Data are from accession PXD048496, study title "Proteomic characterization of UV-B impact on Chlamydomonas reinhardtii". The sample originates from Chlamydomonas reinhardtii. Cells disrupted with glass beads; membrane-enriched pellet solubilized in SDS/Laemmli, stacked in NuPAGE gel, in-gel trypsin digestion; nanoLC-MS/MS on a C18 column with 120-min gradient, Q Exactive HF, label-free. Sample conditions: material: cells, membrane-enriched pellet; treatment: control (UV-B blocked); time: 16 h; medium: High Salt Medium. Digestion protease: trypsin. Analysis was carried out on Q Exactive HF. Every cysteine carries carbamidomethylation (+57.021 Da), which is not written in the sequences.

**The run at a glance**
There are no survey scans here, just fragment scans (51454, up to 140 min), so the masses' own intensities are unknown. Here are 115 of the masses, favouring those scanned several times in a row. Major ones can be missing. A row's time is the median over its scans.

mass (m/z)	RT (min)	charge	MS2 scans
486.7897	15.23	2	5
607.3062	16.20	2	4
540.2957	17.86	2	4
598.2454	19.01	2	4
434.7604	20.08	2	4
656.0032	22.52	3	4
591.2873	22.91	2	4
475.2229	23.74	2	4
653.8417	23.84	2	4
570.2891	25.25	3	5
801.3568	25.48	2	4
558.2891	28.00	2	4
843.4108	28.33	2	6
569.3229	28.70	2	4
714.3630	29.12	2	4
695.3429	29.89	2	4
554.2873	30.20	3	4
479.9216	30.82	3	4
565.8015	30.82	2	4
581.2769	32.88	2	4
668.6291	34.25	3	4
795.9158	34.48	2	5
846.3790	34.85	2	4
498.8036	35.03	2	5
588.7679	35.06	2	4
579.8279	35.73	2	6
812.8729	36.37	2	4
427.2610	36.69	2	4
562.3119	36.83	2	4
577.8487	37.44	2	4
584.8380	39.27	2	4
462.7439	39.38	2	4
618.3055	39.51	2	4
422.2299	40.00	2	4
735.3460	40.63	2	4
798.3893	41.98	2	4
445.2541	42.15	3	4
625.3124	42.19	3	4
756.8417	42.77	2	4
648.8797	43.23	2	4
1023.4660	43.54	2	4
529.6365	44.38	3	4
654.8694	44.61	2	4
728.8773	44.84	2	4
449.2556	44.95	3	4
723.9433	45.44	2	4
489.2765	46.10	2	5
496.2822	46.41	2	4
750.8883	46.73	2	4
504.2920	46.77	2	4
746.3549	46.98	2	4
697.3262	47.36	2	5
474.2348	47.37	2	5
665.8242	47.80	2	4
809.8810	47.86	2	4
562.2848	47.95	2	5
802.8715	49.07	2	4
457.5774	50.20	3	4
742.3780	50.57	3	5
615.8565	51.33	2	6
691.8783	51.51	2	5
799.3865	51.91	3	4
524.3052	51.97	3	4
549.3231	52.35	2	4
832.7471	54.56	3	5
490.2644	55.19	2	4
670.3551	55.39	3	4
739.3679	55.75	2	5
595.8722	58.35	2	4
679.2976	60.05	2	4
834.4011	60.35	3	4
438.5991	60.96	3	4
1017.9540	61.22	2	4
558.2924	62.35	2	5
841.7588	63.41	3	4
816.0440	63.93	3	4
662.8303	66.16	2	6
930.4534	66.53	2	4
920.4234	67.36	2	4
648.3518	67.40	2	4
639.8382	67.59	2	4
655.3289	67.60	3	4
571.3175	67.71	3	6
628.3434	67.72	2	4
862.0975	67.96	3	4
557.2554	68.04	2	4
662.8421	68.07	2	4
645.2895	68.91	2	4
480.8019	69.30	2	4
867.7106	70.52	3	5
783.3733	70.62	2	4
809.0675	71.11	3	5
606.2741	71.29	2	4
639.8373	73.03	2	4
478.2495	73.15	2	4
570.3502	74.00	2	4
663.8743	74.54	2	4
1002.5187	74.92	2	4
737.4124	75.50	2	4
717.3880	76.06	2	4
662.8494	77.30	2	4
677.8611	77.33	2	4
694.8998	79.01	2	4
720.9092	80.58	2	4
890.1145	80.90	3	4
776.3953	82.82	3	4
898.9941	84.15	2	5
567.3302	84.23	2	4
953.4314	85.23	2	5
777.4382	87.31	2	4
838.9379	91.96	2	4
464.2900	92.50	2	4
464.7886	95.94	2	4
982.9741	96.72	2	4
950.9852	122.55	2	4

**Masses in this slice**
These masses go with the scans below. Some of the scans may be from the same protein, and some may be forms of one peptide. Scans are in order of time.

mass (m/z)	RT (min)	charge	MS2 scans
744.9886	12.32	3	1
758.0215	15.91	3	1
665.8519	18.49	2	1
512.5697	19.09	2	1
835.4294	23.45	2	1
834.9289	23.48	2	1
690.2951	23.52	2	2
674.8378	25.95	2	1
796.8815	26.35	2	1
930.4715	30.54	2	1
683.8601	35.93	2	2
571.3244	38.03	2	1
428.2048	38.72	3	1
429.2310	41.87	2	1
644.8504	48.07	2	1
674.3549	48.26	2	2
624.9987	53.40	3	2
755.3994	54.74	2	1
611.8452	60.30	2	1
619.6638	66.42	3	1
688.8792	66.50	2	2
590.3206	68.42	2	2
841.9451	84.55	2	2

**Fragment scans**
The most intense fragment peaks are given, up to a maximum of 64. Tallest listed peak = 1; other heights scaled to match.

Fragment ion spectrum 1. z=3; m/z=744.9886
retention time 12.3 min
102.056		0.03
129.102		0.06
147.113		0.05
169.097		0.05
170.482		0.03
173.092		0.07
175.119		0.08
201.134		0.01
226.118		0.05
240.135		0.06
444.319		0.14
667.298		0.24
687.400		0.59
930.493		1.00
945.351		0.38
Suggested sequence: AEREGDDGDDDGAGGEGGEVVVK - tentative, 60% or another sequence or form - tentative, 40%
From: PHD-type domain-containing protein (CHLRE_16g694208v5, A0A2K3CSE1), if the peptide is right
Labelled peaks: 102.056: imm. E, 129.102: y(1)-H2O, 147.113: y(1), 173.092: a(2), 444.319: y(4), 687.400: y(7), 930.493: y(10), 945.351: b(9)

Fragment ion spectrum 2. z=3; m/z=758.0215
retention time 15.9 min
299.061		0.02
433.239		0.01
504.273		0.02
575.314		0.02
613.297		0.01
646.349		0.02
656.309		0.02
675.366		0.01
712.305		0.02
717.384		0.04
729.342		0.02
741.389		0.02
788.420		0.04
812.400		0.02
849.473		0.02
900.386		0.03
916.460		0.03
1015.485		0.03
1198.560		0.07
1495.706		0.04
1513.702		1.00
Suggested sequence: AAEQAAAAAGAGGDEDGAAAAAAAAGSK - good, 90%
From: Uncharacterized protein (CHLRE_03g159950v5, A0A2K3DWB6)
Labelled peaks: 433.239: y(5), 504.273: y(6), 575.314: y(7), 613.297: b(7), 646.349: y(8), 717.384: y(9), 788.420: y(10), 812.400: b(10)

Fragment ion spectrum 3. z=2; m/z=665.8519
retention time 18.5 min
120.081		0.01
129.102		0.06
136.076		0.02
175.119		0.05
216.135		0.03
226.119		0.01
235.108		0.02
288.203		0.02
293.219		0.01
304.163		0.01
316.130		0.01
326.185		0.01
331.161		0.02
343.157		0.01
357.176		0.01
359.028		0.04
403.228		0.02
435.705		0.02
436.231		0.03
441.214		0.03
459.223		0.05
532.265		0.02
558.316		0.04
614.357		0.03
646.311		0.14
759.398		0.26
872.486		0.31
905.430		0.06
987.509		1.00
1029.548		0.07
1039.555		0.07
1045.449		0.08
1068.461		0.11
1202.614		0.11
Suggested sequence: GASKDILNEVER - firm, 99%
From: T-complex protein 1 subunit gamma (CHLRE_10g443250v5, A8II42)
Labelled peaks: 175.119: y(1), 216.135: SK internal, 304.163: y(2), 326.185: b(4)-H2O, 331.161: SKD internal, 357.176: LNE internal, 403.228: y(3), 441.214: b(5)-H2O, 459.223: b(5), 532.265: y(4), 558.316: y(9)++, 646.311: y(5), 759.398: y(6), 872.486: y(7), 987.509: y(8), 1202.614: y(10)

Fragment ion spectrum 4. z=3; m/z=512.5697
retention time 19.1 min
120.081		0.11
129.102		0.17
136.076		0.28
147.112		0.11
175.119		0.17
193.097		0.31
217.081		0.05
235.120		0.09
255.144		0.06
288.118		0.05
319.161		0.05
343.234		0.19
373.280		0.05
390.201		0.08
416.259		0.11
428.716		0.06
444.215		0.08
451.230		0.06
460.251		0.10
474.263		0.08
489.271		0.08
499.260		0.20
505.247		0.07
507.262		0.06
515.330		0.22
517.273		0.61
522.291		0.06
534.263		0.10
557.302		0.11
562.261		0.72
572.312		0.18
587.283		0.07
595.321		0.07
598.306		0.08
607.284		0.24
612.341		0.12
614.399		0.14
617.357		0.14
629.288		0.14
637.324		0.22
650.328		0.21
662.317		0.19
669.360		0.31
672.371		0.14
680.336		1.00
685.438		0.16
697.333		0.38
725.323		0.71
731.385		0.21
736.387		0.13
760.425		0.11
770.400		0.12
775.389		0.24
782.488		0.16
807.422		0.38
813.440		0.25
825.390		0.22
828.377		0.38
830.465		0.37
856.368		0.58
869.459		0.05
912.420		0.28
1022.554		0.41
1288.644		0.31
Suggested sequence: RFEEYMYGTSPR - firm, 99%
From: Sedoheptulose-1,7-bisphosphatase, chloroplastic (CSBP, P46284)
Labelled peaks: 120.081: imm. F, 136.076: imm. Y, 175.119: y(1), 255.144: y(2)-NH3, 460.251: y(4), 499.260: y(5)-H2O, 517.273: y(5), 534.263: a(4), 562.261: b(4), 680.336: y(6), 697.333: a(5), 725.323: b(5), 856.368: b(6)

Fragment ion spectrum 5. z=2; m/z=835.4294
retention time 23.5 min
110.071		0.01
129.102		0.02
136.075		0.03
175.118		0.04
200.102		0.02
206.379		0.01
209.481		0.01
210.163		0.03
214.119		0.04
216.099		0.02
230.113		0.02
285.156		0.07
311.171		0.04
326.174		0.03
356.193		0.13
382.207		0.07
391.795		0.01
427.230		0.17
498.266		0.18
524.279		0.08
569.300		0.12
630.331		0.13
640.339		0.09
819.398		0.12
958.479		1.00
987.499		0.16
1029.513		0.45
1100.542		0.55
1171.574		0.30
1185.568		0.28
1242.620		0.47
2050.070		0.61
Suggested sequence: AAAAAAAAAAPASPWASSR with an M+1 precursor - firm, 99%
From: Uncharacterized protein (CHLRE_06g260850v5, A8HXG8)
Labelled peaks: 175.118: y(1), 214.119: b(3), 285.156: b(4), 311.171: AAAP internal, 356.193: b(5), 427.230: b(6), 498.266: b(7), 569.300: b(8), 640.339: b(9), 958.479: y(9), 1029.513: y(10), 1100.542: y(11), 1171.574: y(12), 1242.620: y(13)

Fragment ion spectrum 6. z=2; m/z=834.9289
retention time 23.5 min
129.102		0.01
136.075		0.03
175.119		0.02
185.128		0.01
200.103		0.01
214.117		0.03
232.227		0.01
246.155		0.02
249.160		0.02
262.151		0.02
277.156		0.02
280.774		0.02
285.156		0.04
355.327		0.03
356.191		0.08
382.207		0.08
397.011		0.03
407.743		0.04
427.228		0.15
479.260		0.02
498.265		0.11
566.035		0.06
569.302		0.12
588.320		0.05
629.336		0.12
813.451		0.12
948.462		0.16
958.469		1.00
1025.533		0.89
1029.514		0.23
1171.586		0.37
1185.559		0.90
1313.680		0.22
Suggested sequence: AAAAAAAAAAPASPWASSR - firm, 98%
From: Uncharacterized protein (CHLRE_06g260850v5, A8HXG8)
Labelled peaks: 175.119: y(1), 214.117: b(3), 262.151: y(2), 285.156: b(4), 356.191: b(5), 427.228: b(6), 498.265: b(7), 569.302: b(8), 958.469: y(9), 1029.514: y(10), 1171.586: y(12), 1313.680: y(14)

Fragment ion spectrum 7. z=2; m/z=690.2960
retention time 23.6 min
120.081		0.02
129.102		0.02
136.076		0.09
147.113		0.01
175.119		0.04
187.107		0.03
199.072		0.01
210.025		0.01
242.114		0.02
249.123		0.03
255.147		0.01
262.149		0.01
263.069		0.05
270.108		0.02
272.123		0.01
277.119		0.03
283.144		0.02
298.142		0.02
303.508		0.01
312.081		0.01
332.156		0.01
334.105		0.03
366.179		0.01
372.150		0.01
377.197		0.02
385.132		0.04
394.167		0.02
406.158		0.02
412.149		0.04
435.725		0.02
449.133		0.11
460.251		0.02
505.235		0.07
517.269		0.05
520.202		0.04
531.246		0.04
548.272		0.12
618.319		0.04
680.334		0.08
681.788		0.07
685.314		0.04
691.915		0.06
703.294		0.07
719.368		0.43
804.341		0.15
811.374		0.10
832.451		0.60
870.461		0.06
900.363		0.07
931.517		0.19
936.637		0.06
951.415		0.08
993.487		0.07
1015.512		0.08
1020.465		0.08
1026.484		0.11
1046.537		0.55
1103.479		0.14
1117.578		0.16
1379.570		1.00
Compared with scan 4, the neutral mass is about 156.11 Da lighter. The peaks in common include scan 4's y(1), y(4), y(5) and y(6). Moved by the same mass: scan 4's b(4) to 406.158 (b(3) here).
Suggested sequence: FEEYMYGTSPR - good, 90%
From: Sedoheptulose-1,7-bisphosphatase, chloroplastic (CSBP, P46284)
Labelled peaks: 120.081: imm. F, 136.076: imm. Y, 175.119: y(1), 249.123: a(2), 255.147: y(2)-NH3, 277.119: b(2), 332.156: y(6)-NH3++, 406.158: b(3), 460.251: y(4), 517.269: y(5), 680.334: y(6), 681.788: p-NH3++, 811.374: y(7), 1103.479: y(9)
Probably mixed in: M(ox)DADVLTIENSR [z=2] - 262.149: y(2), 263.069: b(2), 334.105: b(3), 449.133: b(4), 505.235: y(4), 618.319: y(5), 719.368: y(6), 832.451: y(7), 931.517: y(8), 1117.578: y(10)

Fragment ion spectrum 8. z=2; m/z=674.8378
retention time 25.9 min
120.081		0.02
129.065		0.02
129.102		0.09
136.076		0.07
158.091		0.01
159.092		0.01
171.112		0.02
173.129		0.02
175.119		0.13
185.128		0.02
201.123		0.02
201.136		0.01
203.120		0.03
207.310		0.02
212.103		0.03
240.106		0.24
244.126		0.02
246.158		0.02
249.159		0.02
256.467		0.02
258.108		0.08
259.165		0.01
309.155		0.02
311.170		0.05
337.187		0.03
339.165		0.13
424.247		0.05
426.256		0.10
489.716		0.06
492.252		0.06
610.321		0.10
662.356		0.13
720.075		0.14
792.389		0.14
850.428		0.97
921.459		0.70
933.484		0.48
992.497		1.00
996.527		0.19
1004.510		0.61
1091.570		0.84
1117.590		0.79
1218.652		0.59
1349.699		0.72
Suggested sequence: EQVAAGMGIYGPR - firm, 99%
From: Sedoheptulose-1,7-bisphosphatase, chloroplastic (CSBP, P46284)
Labelled peaks: 129.065: AG internal, 136.076: imm. Y, 158.091: y(1)-NH3, 171.112: VA internal, 175.119: y(1), 258.108: b(2), 339.165: b(3)-H2O, 492.252: y(4), 610.321: y(12)++, 662.356: y(6), 850.428: y(8), 921.459: y(9), 992.497: y(10), 1091.570: y(11)

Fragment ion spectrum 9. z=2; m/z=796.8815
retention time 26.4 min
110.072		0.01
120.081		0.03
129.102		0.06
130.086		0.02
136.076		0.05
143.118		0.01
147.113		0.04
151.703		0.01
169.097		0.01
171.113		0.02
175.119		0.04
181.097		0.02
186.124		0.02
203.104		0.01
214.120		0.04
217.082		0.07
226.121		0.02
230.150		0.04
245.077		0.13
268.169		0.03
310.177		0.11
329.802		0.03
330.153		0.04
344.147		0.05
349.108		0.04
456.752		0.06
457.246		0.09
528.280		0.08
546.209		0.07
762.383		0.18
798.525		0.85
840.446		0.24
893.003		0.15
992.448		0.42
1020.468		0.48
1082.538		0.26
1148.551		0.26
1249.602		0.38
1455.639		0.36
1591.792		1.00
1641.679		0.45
Suggested sequence: DEVTKEEYAAFYK - firm, 99%
From: Histidine kinase/HSP90-like ATPase domain-containing protein (CHLRE_09g386750v5, A8J1U1)
Labelled peaks: 120.081: imm. F, 129.102: y(1)-H2O, 130.086: y(1)-NH3, 136.076: imm. Y, 147.113: y(1), 217.082: a(2), 245.077: b(2), 310.177: y(2), 344.147: b(3), 457.246: y(3), 528.280: y(4), 762.383: y(6), 1020.468: y(8), 1148.551: y(9), 1249.602: y(10)

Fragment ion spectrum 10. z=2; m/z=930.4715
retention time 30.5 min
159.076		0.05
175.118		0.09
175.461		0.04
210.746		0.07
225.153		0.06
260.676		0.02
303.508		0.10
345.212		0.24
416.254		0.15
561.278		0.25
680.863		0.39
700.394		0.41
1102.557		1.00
Suggested sequence: SAADAAGTISESVAGGVAPTK - good, 90%
From: Uncharacterized protein (CHLRE_06g260850v5, A8HXG8)
Labelled peaks: 159.076: b(2), 345.212: y(3), 416.254: y(4), 700.394: y(8), 1102.557: y(12)

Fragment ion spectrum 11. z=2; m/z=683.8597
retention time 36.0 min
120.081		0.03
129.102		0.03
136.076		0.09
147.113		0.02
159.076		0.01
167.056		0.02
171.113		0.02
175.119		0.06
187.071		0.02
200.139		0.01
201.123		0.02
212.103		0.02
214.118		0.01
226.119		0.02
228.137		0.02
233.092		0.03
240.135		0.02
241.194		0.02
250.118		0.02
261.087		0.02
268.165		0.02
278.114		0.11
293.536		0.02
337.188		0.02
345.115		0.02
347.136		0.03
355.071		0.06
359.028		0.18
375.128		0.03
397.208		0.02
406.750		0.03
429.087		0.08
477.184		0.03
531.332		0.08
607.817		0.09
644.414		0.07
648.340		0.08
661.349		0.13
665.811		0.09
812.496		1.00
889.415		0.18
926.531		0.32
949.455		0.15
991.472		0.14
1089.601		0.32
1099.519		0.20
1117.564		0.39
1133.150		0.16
Suggested sequence: YNYNPAISGVIR - firm, 99%
From: AAA+ ATPase domain-containing protein (CHLRE_16g676850v5, A0A2K3CVB9)
Labelled peaks: 136.076: imm. Y, 175.119: y(1), 201.123: IS internal, 212.103: NP internal, 250.118: a(2), 261.087: b(2)-NH3, 278.114: b(2), 406.750: y(8)++, 531.332: y(5), 644.414: y(6), 812.496: y(8), 926.531: y(9), 1089.601: y(10)

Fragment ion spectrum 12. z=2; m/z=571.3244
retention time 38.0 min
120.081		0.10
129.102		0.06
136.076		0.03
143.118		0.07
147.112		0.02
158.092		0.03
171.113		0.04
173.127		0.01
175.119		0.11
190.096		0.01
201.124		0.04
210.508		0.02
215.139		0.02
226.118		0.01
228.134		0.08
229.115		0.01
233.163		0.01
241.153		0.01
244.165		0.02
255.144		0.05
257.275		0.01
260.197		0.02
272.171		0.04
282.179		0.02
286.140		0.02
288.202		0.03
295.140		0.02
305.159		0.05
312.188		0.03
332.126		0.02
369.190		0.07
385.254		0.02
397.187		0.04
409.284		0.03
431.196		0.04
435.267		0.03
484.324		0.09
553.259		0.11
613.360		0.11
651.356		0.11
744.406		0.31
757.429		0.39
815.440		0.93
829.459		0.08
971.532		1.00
Suggested sequence: AVGVAMEVIPR - firm, 99%
From: T-complex protein 1 subunit gamma (CHLRE_10g443250v5, A8II42)
Labelled peaks: 143.118: a(2), 158.092: y(1)-NH3, 171.113: b(2), 175.119: y(1), 228.134: b(3), 255.144: y(2)-NH3, 272.171: y(2), 332.126: AME internal, 385.254: y(3), 431.196: VAME internal, 484.324: y(4), 613.360: y(5), 744.406: y(6), 815.440: y(7), 971.532: y(9)

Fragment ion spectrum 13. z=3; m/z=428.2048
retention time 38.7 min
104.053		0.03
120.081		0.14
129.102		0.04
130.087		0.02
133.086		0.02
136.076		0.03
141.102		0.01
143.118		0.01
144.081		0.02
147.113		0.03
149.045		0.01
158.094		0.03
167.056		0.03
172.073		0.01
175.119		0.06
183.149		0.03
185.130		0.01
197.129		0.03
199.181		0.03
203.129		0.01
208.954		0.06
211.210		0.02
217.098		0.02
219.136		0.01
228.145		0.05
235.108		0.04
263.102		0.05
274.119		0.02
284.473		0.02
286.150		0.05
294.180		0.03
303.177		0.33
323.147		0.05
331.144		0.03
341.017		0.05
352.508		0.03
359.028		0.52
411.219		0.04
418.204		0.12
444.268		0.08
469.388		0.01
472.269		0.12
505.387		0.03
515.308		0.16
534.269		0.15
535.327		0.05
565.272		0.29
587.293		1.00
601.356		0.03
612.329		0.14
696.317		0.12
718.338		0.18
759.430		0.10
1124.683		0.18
Suggested sequence: RAPFDMFDQR - firm, 99%
From: Histidine kinase/HSP90-like ATPase domain-containing protein (CHLRE_09g386750v5, A8J1U1)
Labelled peaks: 104.053: imm. M, 120.081: imm. F, 158.094: y(1)-NH3, 175.119: y(1), 228.145: b(2), 235.108: FD-CO internal, 263.102: FD internal, 286.150: y(2)-NH3, 303.177: y(2), 418.204: y(3), 444.268: a(4), 472.269: b(4), 565.272: y(4), 587.293: b(5), 696.317: y(5), 718.338: b(6)

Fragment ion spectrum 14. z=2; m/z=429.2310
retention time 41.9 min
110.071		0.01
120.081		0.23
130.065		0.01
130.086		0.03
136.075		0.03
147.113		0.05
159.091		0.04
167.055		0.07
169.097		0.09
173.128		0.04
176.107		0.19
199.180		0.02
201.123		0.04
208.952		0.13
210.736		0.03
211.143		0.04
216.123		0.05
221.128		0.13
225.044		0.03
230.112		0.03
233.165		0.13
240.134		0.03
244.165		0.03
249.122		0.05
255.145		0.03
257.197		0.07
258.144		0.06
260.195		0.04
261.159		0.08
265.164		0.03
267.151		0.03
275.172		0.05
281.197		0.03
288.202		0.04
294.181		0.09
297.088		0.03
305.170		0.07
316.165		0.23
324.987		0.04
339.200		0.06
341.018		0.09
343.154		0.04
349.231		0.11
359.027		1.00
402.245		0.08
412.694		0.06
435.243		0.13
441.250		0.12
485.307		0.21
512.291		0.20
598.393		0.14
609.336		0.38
Suggested sequence: FTPAFFK - firm, 99%
From: Uncharacterized protein (CHLRE_13g579550v5, A8HTQ3)
Labelled peaks: 120.081: imm. F, 130.086: y(1)-NH3, 147.113: y(1), 221.128: a(2), 249.122: b(2), 294.181: y(2), 305.170: y(5)++, 316.165: PAF internal, 441.250: y(3), 512.291: y(4), 609.336: y(5)

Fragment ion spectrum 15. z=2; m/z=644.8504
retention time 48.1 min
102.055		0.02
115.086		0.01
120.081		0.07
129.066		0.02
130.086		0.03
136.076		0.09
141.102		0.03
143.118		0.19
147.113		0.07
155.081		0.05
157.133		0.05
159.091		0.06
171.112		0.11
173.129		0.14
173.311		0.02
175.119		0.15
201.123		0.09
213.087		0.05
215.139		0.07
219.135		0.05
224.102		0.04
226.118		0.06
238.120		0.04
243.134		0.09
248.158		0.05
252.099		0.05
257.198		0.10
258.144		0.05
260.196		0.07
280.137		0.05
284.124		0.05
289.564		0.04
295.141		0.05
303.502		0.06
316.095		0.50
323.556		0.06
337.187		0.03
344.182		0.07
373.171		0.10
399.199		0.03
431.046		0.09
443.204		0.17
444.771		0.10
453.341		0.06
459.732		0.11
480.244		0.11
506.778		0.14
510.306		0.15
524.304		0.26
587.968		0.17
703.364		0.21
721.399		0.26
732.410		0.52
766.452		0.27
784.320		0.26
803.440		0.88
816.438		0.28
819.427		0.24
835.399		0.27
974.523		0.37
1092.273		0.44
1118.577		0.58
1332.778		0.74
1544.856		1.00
Suggested sequence: GLSDLAAHYLTK - firm, 99%
From: T-complex protein 1 subunit gamma (CHLRE_10g443250v5, A8II42)
Labelled peaks: 130.086: y(1)-NH3, 136.076: imm. Y, 143.118: a(2), 147.113: y(1), 171.112: b(2), 248.158: y(2), 258.144: b(3), 280.137: AAH internal, 373.171: b(4), 443.204: AAHY internal, 524.304: y(4), 732.410: y(6), 803.440: y(7), 1118.577: y(10)

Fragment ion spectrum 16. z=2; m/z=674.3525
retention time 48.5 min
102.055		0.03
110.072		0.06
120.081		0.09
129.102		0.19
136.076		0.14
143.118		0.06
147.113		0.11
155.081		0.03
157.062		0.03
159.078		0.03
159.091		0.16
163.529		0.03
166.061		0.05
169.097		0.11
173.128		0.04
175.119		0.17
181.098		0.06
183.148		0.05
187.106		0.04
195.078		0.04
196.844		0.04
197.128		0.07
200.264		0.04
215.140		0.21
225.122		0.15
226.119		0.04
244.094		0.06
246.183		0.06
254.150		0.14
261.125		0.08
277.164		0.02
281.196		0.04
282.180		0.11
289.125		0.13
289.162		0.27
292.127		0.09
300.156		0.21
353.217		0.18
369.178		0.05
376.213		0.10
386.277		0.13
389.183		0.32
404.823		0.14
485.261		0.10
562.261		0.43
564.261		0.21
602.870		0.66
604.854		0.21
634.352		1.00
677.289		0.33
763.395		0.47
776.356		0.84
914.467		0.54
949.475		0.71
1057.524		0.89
Suggested sequence: ELGVWEPYQVK - firm, 99%
From: T-complex protein 1 subunit gamma (CHLRE_10g443250v5, A8II42)
Labelled peaks: 102.055: a(1), 129.102: y(1)-H2O, 136.076: imm. Y, 147.113: y(1), 159.091: imm. W, 215.140: a(2), 225.122: b(2)-H2O, 246.183: y(2), 300.156: b(3), 389.183: PYQ internal, 634.352: y(5), 763.395: y(6), 949.475: y(7)

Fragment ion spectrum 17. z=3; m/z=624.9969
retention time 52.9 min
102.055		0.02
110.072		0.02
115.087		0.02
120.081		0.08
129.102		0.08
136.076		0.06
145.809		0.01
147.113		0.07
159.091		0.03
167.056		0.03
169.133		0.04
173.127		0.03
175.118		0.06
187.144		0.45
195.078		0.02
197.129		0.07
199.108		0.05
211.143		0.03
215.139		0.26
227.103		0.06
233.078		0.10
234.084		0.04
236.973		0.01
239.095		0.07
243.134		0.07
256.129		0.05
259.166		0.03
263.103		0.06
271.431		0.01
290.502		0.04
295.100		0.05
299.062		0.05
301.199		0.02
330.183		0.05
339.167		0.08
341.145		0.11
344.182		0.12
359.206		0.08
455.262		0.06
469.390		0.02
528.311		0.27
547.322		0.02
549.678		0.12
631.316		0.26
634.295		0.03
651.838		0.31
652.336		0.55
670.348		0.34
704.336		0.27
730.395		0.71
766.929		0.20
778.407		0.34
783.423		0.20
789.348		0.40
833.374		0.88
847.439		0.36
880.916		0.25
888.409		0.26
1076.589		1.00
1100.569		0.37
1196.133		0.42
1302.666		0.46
Suggested sequence: TLEINPENAIM(ox)NELKK - good, 90%
From: Histidine kinase/HSP90-like ATPase domain-containing protein (CHLRE_09g386750v5, A8J1U1)
Labelled peaks: 102.055: imm. E, 129.102: y(1)-H2O, 147.113: y(1), 187.144: a(2), 197.129: b(2)-H2O, 215.139: b(2), 259.166: y(4)++, 341.145: NPE internal, 344.182: b(3), 651.838: y(11)++, 778.407: y(6), 1076.589: y(9), 1302.666: y(11)

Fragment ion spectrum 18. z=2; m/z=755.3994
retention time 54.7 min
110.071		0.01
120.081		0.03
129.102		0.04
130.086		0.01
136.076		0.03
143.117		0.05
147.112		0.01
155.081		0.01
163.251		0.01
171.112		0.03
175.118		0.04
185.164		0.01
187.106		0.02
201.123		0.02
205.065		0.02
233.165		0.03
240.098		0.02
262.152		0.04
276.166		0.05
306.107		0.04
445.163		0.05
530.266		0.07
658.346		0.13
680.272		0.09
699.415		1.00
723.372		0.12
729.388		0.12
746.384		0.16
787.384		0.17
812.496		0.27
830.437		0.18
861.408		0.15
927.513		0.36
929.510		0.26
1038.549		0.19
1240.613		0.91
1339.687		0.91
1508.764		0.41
Suggested sequence: GIVDSE(-h2o)DLPLNISR - fair, 65% or GIVD(-h2o)SEDLPLNISR - speculative, 15% or GIVDS(-h2o)EDLPLNISR - speculative, 5% or another sequence or form - speculative, 15%
Localization is not certain.
From: Histidine kinase/HSP90-like ATPase domain-containing protein (CHLRE_09g386750v5, A8J1U1)
Labelled peaks, taking the likeliest candidate: 143.117: a(2), 171.112: b(2), 175.118: y(1), 201.123: IS internal, 262.152: y(2), 699.415: y(6), 746.384: p-H2O++, 812.496: y(7), 927.513: y(8), 1038.549: y(9), 1240.613: y(11), 1339.687: y(12)

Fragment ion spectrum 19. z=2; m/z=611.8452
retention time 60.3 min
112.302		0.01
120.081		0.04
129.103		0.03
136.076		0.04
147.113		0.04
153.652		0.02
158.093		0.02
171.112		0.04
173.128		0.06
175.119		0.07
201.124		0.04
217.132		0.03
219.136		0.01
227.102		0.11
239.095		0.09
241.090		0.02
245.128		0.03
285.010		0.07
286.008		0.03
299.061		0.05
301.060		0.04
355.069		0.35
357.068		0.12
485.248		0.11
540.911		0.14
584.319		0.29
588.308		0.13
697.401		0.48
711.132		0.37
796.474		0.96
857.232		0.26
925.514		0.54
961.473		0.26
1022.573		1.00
Suggested sequence: VTPEVLVFYR - firm, 99%
From: Uncharacterized protein (CHLRE_06g260850v5, A8HXG8)
Labelled peaks: 120.081: imm. F, 136.076: imm. Y, 158.093: y(1)-NH3, 173.128: a(2), 175.119: y(1), 201.124: b(2), 227.102: PE internal, 485.248: y(3), 584.319: y(4), 697.401: y(5), 796.474: y(6), 925.514: y(7), 1022.573: y(8)

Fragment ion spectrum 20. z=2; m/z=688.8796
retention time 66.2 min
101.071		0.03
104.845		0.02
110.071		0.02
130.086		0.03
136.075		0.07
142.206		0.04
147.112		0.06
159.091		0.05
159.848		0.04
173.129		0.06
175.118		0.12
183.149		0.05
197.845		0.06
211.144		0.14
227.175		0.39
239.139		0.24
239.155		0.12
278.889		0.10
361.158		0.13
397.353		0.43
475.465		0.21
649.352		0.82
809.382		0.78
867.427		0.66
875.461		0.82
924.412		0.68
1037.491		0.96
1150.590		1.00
Suggested sequence: ILLLDCPLEYK - firm, 99%
From: T-complex protein 1 subunit gamma (CHLRE_10g443250v5, A8II42)
Labelled peaks: 130.086: y(1)-NH3, 136.075: imm. Y, 147.112: y(1), 183.149: PL-CO internal, 211.144: PL internal, 227.175: b(2), 649.352: y(5), 809.382: y(6), 924.412: y(7), 1037.491: y(8), 1150.590: y(9)

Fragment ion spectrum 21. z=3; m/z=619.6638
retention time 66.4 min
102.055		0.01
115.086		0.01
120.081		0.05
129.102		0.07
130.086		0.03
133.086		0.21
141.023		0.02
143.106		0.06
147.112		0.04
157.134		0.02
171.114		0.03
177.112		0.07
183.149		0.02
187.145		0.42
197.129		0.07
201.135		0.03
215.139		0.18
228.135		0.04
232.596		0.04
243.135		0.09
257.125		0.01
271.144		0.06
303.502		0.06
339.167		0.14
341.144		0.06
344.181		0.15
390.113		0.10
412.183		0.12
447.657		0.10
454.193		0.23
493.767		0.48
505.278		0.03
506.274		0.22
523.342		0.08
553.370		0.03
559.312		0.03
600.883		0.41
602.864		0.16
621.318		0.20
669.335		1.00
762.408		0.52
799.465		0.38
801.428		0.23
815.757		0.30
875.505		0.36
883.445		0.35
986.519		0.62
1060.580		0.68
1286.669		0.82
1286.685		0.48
Compared with scan 17, this peptide measures about 16.00 Da lighter. The peaks in common include that scan's b(2), b(3) and y(1). Moved by the same mass: scan 17's y(6) to 762.408, y(9) to 1060.580, y(11) to 1286.685.
Suggested sequence: TLEINPENAIMNELKK - good, 90%
From: Histidine kinase/HSP90-like ATPase domain-containing protein (CHLRE_09g386750v5, A8J1U1)
Labelled peaks: 102.055: imm. E, 129.102: y(1)-H2O, 130.086: y(1)-NH3, 147.112: y(1), 187.145: a(2), 197.129: b(2)-H2O, 215.139: b(2), 341.144: NPE internal, 344.181: b(3), 412.183: PENA internal, 762.408: y(6), 875.505: y(7), 1060.580: y(9), 1286.685: y(11)

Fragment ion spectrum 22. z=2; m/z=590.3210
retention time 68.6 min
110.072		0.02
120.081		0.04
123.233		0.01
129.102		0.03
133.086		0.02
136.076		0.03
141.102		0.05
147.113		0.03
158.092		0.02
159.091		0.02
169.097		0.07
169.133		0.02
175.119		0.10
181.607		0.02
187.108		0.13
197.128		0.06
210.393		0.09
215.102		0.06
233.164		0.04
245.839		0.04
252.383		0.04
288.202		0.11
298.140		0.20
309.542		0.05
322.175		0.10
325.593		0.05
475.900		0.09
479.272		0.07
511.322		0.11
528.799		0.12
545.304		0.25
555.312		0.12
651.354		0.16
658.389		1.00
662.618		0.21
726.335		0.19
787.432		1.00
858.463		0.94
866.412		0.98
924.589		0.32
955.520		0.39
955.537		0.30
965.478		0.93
Suggested sequence: (pyro)-QLPAELQELR - firm, 99%
From: Uncharacterized protein (CHLRE_06g260850v5, A8HXG8)
Labelled peaks: 141.102: PA-CO internal, 158.092: y(1)-NH3, 169.097: PA internal, 175.119: y(1), 197.128: a(2), 288.202: y(2), 298.140: PAE internal, 322.175: b(3), 545.304: y(4), 658.389: y(5), 787.432: y(6), 858.463: y(7), 955.520: y(8)

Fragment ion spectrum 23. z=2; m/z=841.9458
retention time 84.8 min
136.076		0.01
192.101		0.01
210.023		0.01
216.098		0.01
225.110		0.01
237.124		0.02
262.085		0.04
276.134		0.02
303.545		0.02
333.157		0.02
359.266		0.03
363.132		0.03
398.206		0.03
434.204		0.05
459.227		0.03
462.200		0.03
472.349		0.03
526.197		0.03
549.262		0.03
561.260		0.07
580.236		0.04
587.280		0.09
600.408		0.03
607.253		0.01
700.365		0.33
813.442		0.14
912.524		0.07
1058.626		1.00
Suggested sequence: YTGGM(ox)VPDVFQIIVK - good, 90%
From: a variant or close relative of Sedoheptulose-1,7-bisphosphatase, chloroplastic (CSBP, P46284)
Labelled peaks: 136.076: imm. Y, 216.098: TGG internal, 237.124: a(2), 262.085: GGM(ox) internal, 276.134: FQ internal, 359.266: y(3), 363.132: TGGM(ox) internal, 459.227: PDVF internal, 462.200: b(5)-CH4SO, 472.349: y(4), 526.197: b(5), 587.280: PDVFQ internal, 600.408: y(5), 607.253: b(6)-H2O, 700.365: PDVFQI internal, 1058.626: y(9)

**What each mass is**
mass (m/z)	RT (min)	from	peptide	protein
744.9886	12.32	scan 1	AEREGDDGDDDGAGGEGGEVVVK (uncertain)	PHD-type domain-containing protein (A0A2K3CSE1), if the peptide is right
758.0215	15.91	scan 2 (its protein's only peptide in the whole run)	AAEQAAAAAGAGGDEDGAAAAAAAAGSK	Uncharacterized protein (A0A2K3DWB6) (rests on one peptide)
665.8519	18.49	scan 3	GASKDILNEVER	T-complex protein 1 subunit gamma (A8II42)
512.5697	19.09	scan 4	RFEEYMYGTSPR	CSBP
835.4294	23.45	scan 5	AAAAAAAAAAPASPWASSR with an M+1 precursor	Uncharacterized protein (A8HXG8)
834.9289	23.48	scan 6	AAAAAAAAAAPASPWASSR	Uncharacterized protein (A8HXG8)
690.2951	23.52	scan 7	FEEYMYGTSPR	CSBP
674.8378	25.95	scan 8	EQVAAGMGIYGPR	CSBP
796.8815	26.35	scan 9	DEVTKEEYAAFYK	Histidine kinase/HSP90-like ATPase domain-containing protein (A8J1U1)
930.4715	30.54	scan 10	SAADAAGTISESVAGGVAPTK	Uncharacterized protein (A8HXG8)
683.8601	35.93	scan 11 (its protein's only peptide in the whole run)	YNYNPAISGVIR	AAA+ ATPase domain-containing protein (A0A2K3CVB9) (rests on one peptide)
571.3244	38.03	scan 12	AVGVAMEVIPR	T-complex protein 1 subunit gamma (A8II42)
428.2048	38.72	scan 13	RAPFDMFDQR	Histidine kinase/HSP90-like ATPase domain-containing protein (A8J1U1)
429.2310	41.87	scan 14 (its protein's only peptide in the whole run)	FTPAFFK	Uncharacterized protein (A8HTQ3) (rests on one peptide)
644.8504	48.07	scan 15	GLSDLAAHYLTK	T-complex protein 1 subunit gamma (A8II42)
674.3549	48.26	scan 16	ELGVWEPYQVK	T-complex protein 1 subunit gamma (A8II42)
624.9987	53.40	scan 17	TLEINPENAIM(ox)NELKK	Histidine kinase/HSP90-like ATPase domain-containing protein (A8J1U1)
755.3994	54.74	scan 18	GIVDSE(-h2o)DLPLNISR (site uncertain)	Histidine kinase/HSP90-like ATPase domain-containing protein (A8J1U1)
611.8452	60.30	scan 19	VTPEVLVFYR	Uncharacterized protein (A8HXG8)
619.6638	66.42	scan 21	TLEINPENAIMNELKK	Histidine kinase/HSP90-like ATPase domain-containing protein (A8J1U1)
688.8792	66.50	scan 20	ILLLDCPLEYK	T-complex protein 1 subunit gamma (A8II42)
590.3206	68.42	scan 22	(pyro)-QLPAELQELR	Uncharacterized protein (A8HXG8)
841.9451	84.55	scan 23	YTGGM(ox)VPDVFQIIVK	a variant or close relative of CSBP

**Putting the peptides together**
- Scans 3, 12, 15, 16 and 20: 5 peptides of T-complex protein 1 subunit gamma (CHLRE_10g443250v5, A8II42). These scans cover residues 237-247, 294-305, 377-388, 438-448 and 491-501 of its 555 residues.
- Scans 4, 7, 8 and 23: 4 peptides of Sedoheptulose-1,7-bisphosphatase, chloroplastic (CSBP, P46284) or of its close relatives.
- Scans 5, 6, 10, 19 and 22: 4 peptides of Uncharacterized protein (CHLRE_06g260850v5, A8HXG8). These scans cover residues 661-700, 764-773 and 981-990 of its 1137 residues.
- Scans 9, 13, 17, 18 and 21: 4 peptides of Histidine kinase/HSP90-like ATPase domain-containing protein (CHLRE_09g386750v5, A8J1U1). These scans cover residues 275-287, 319-328, 360-373 and 606-621 of its 705 residues.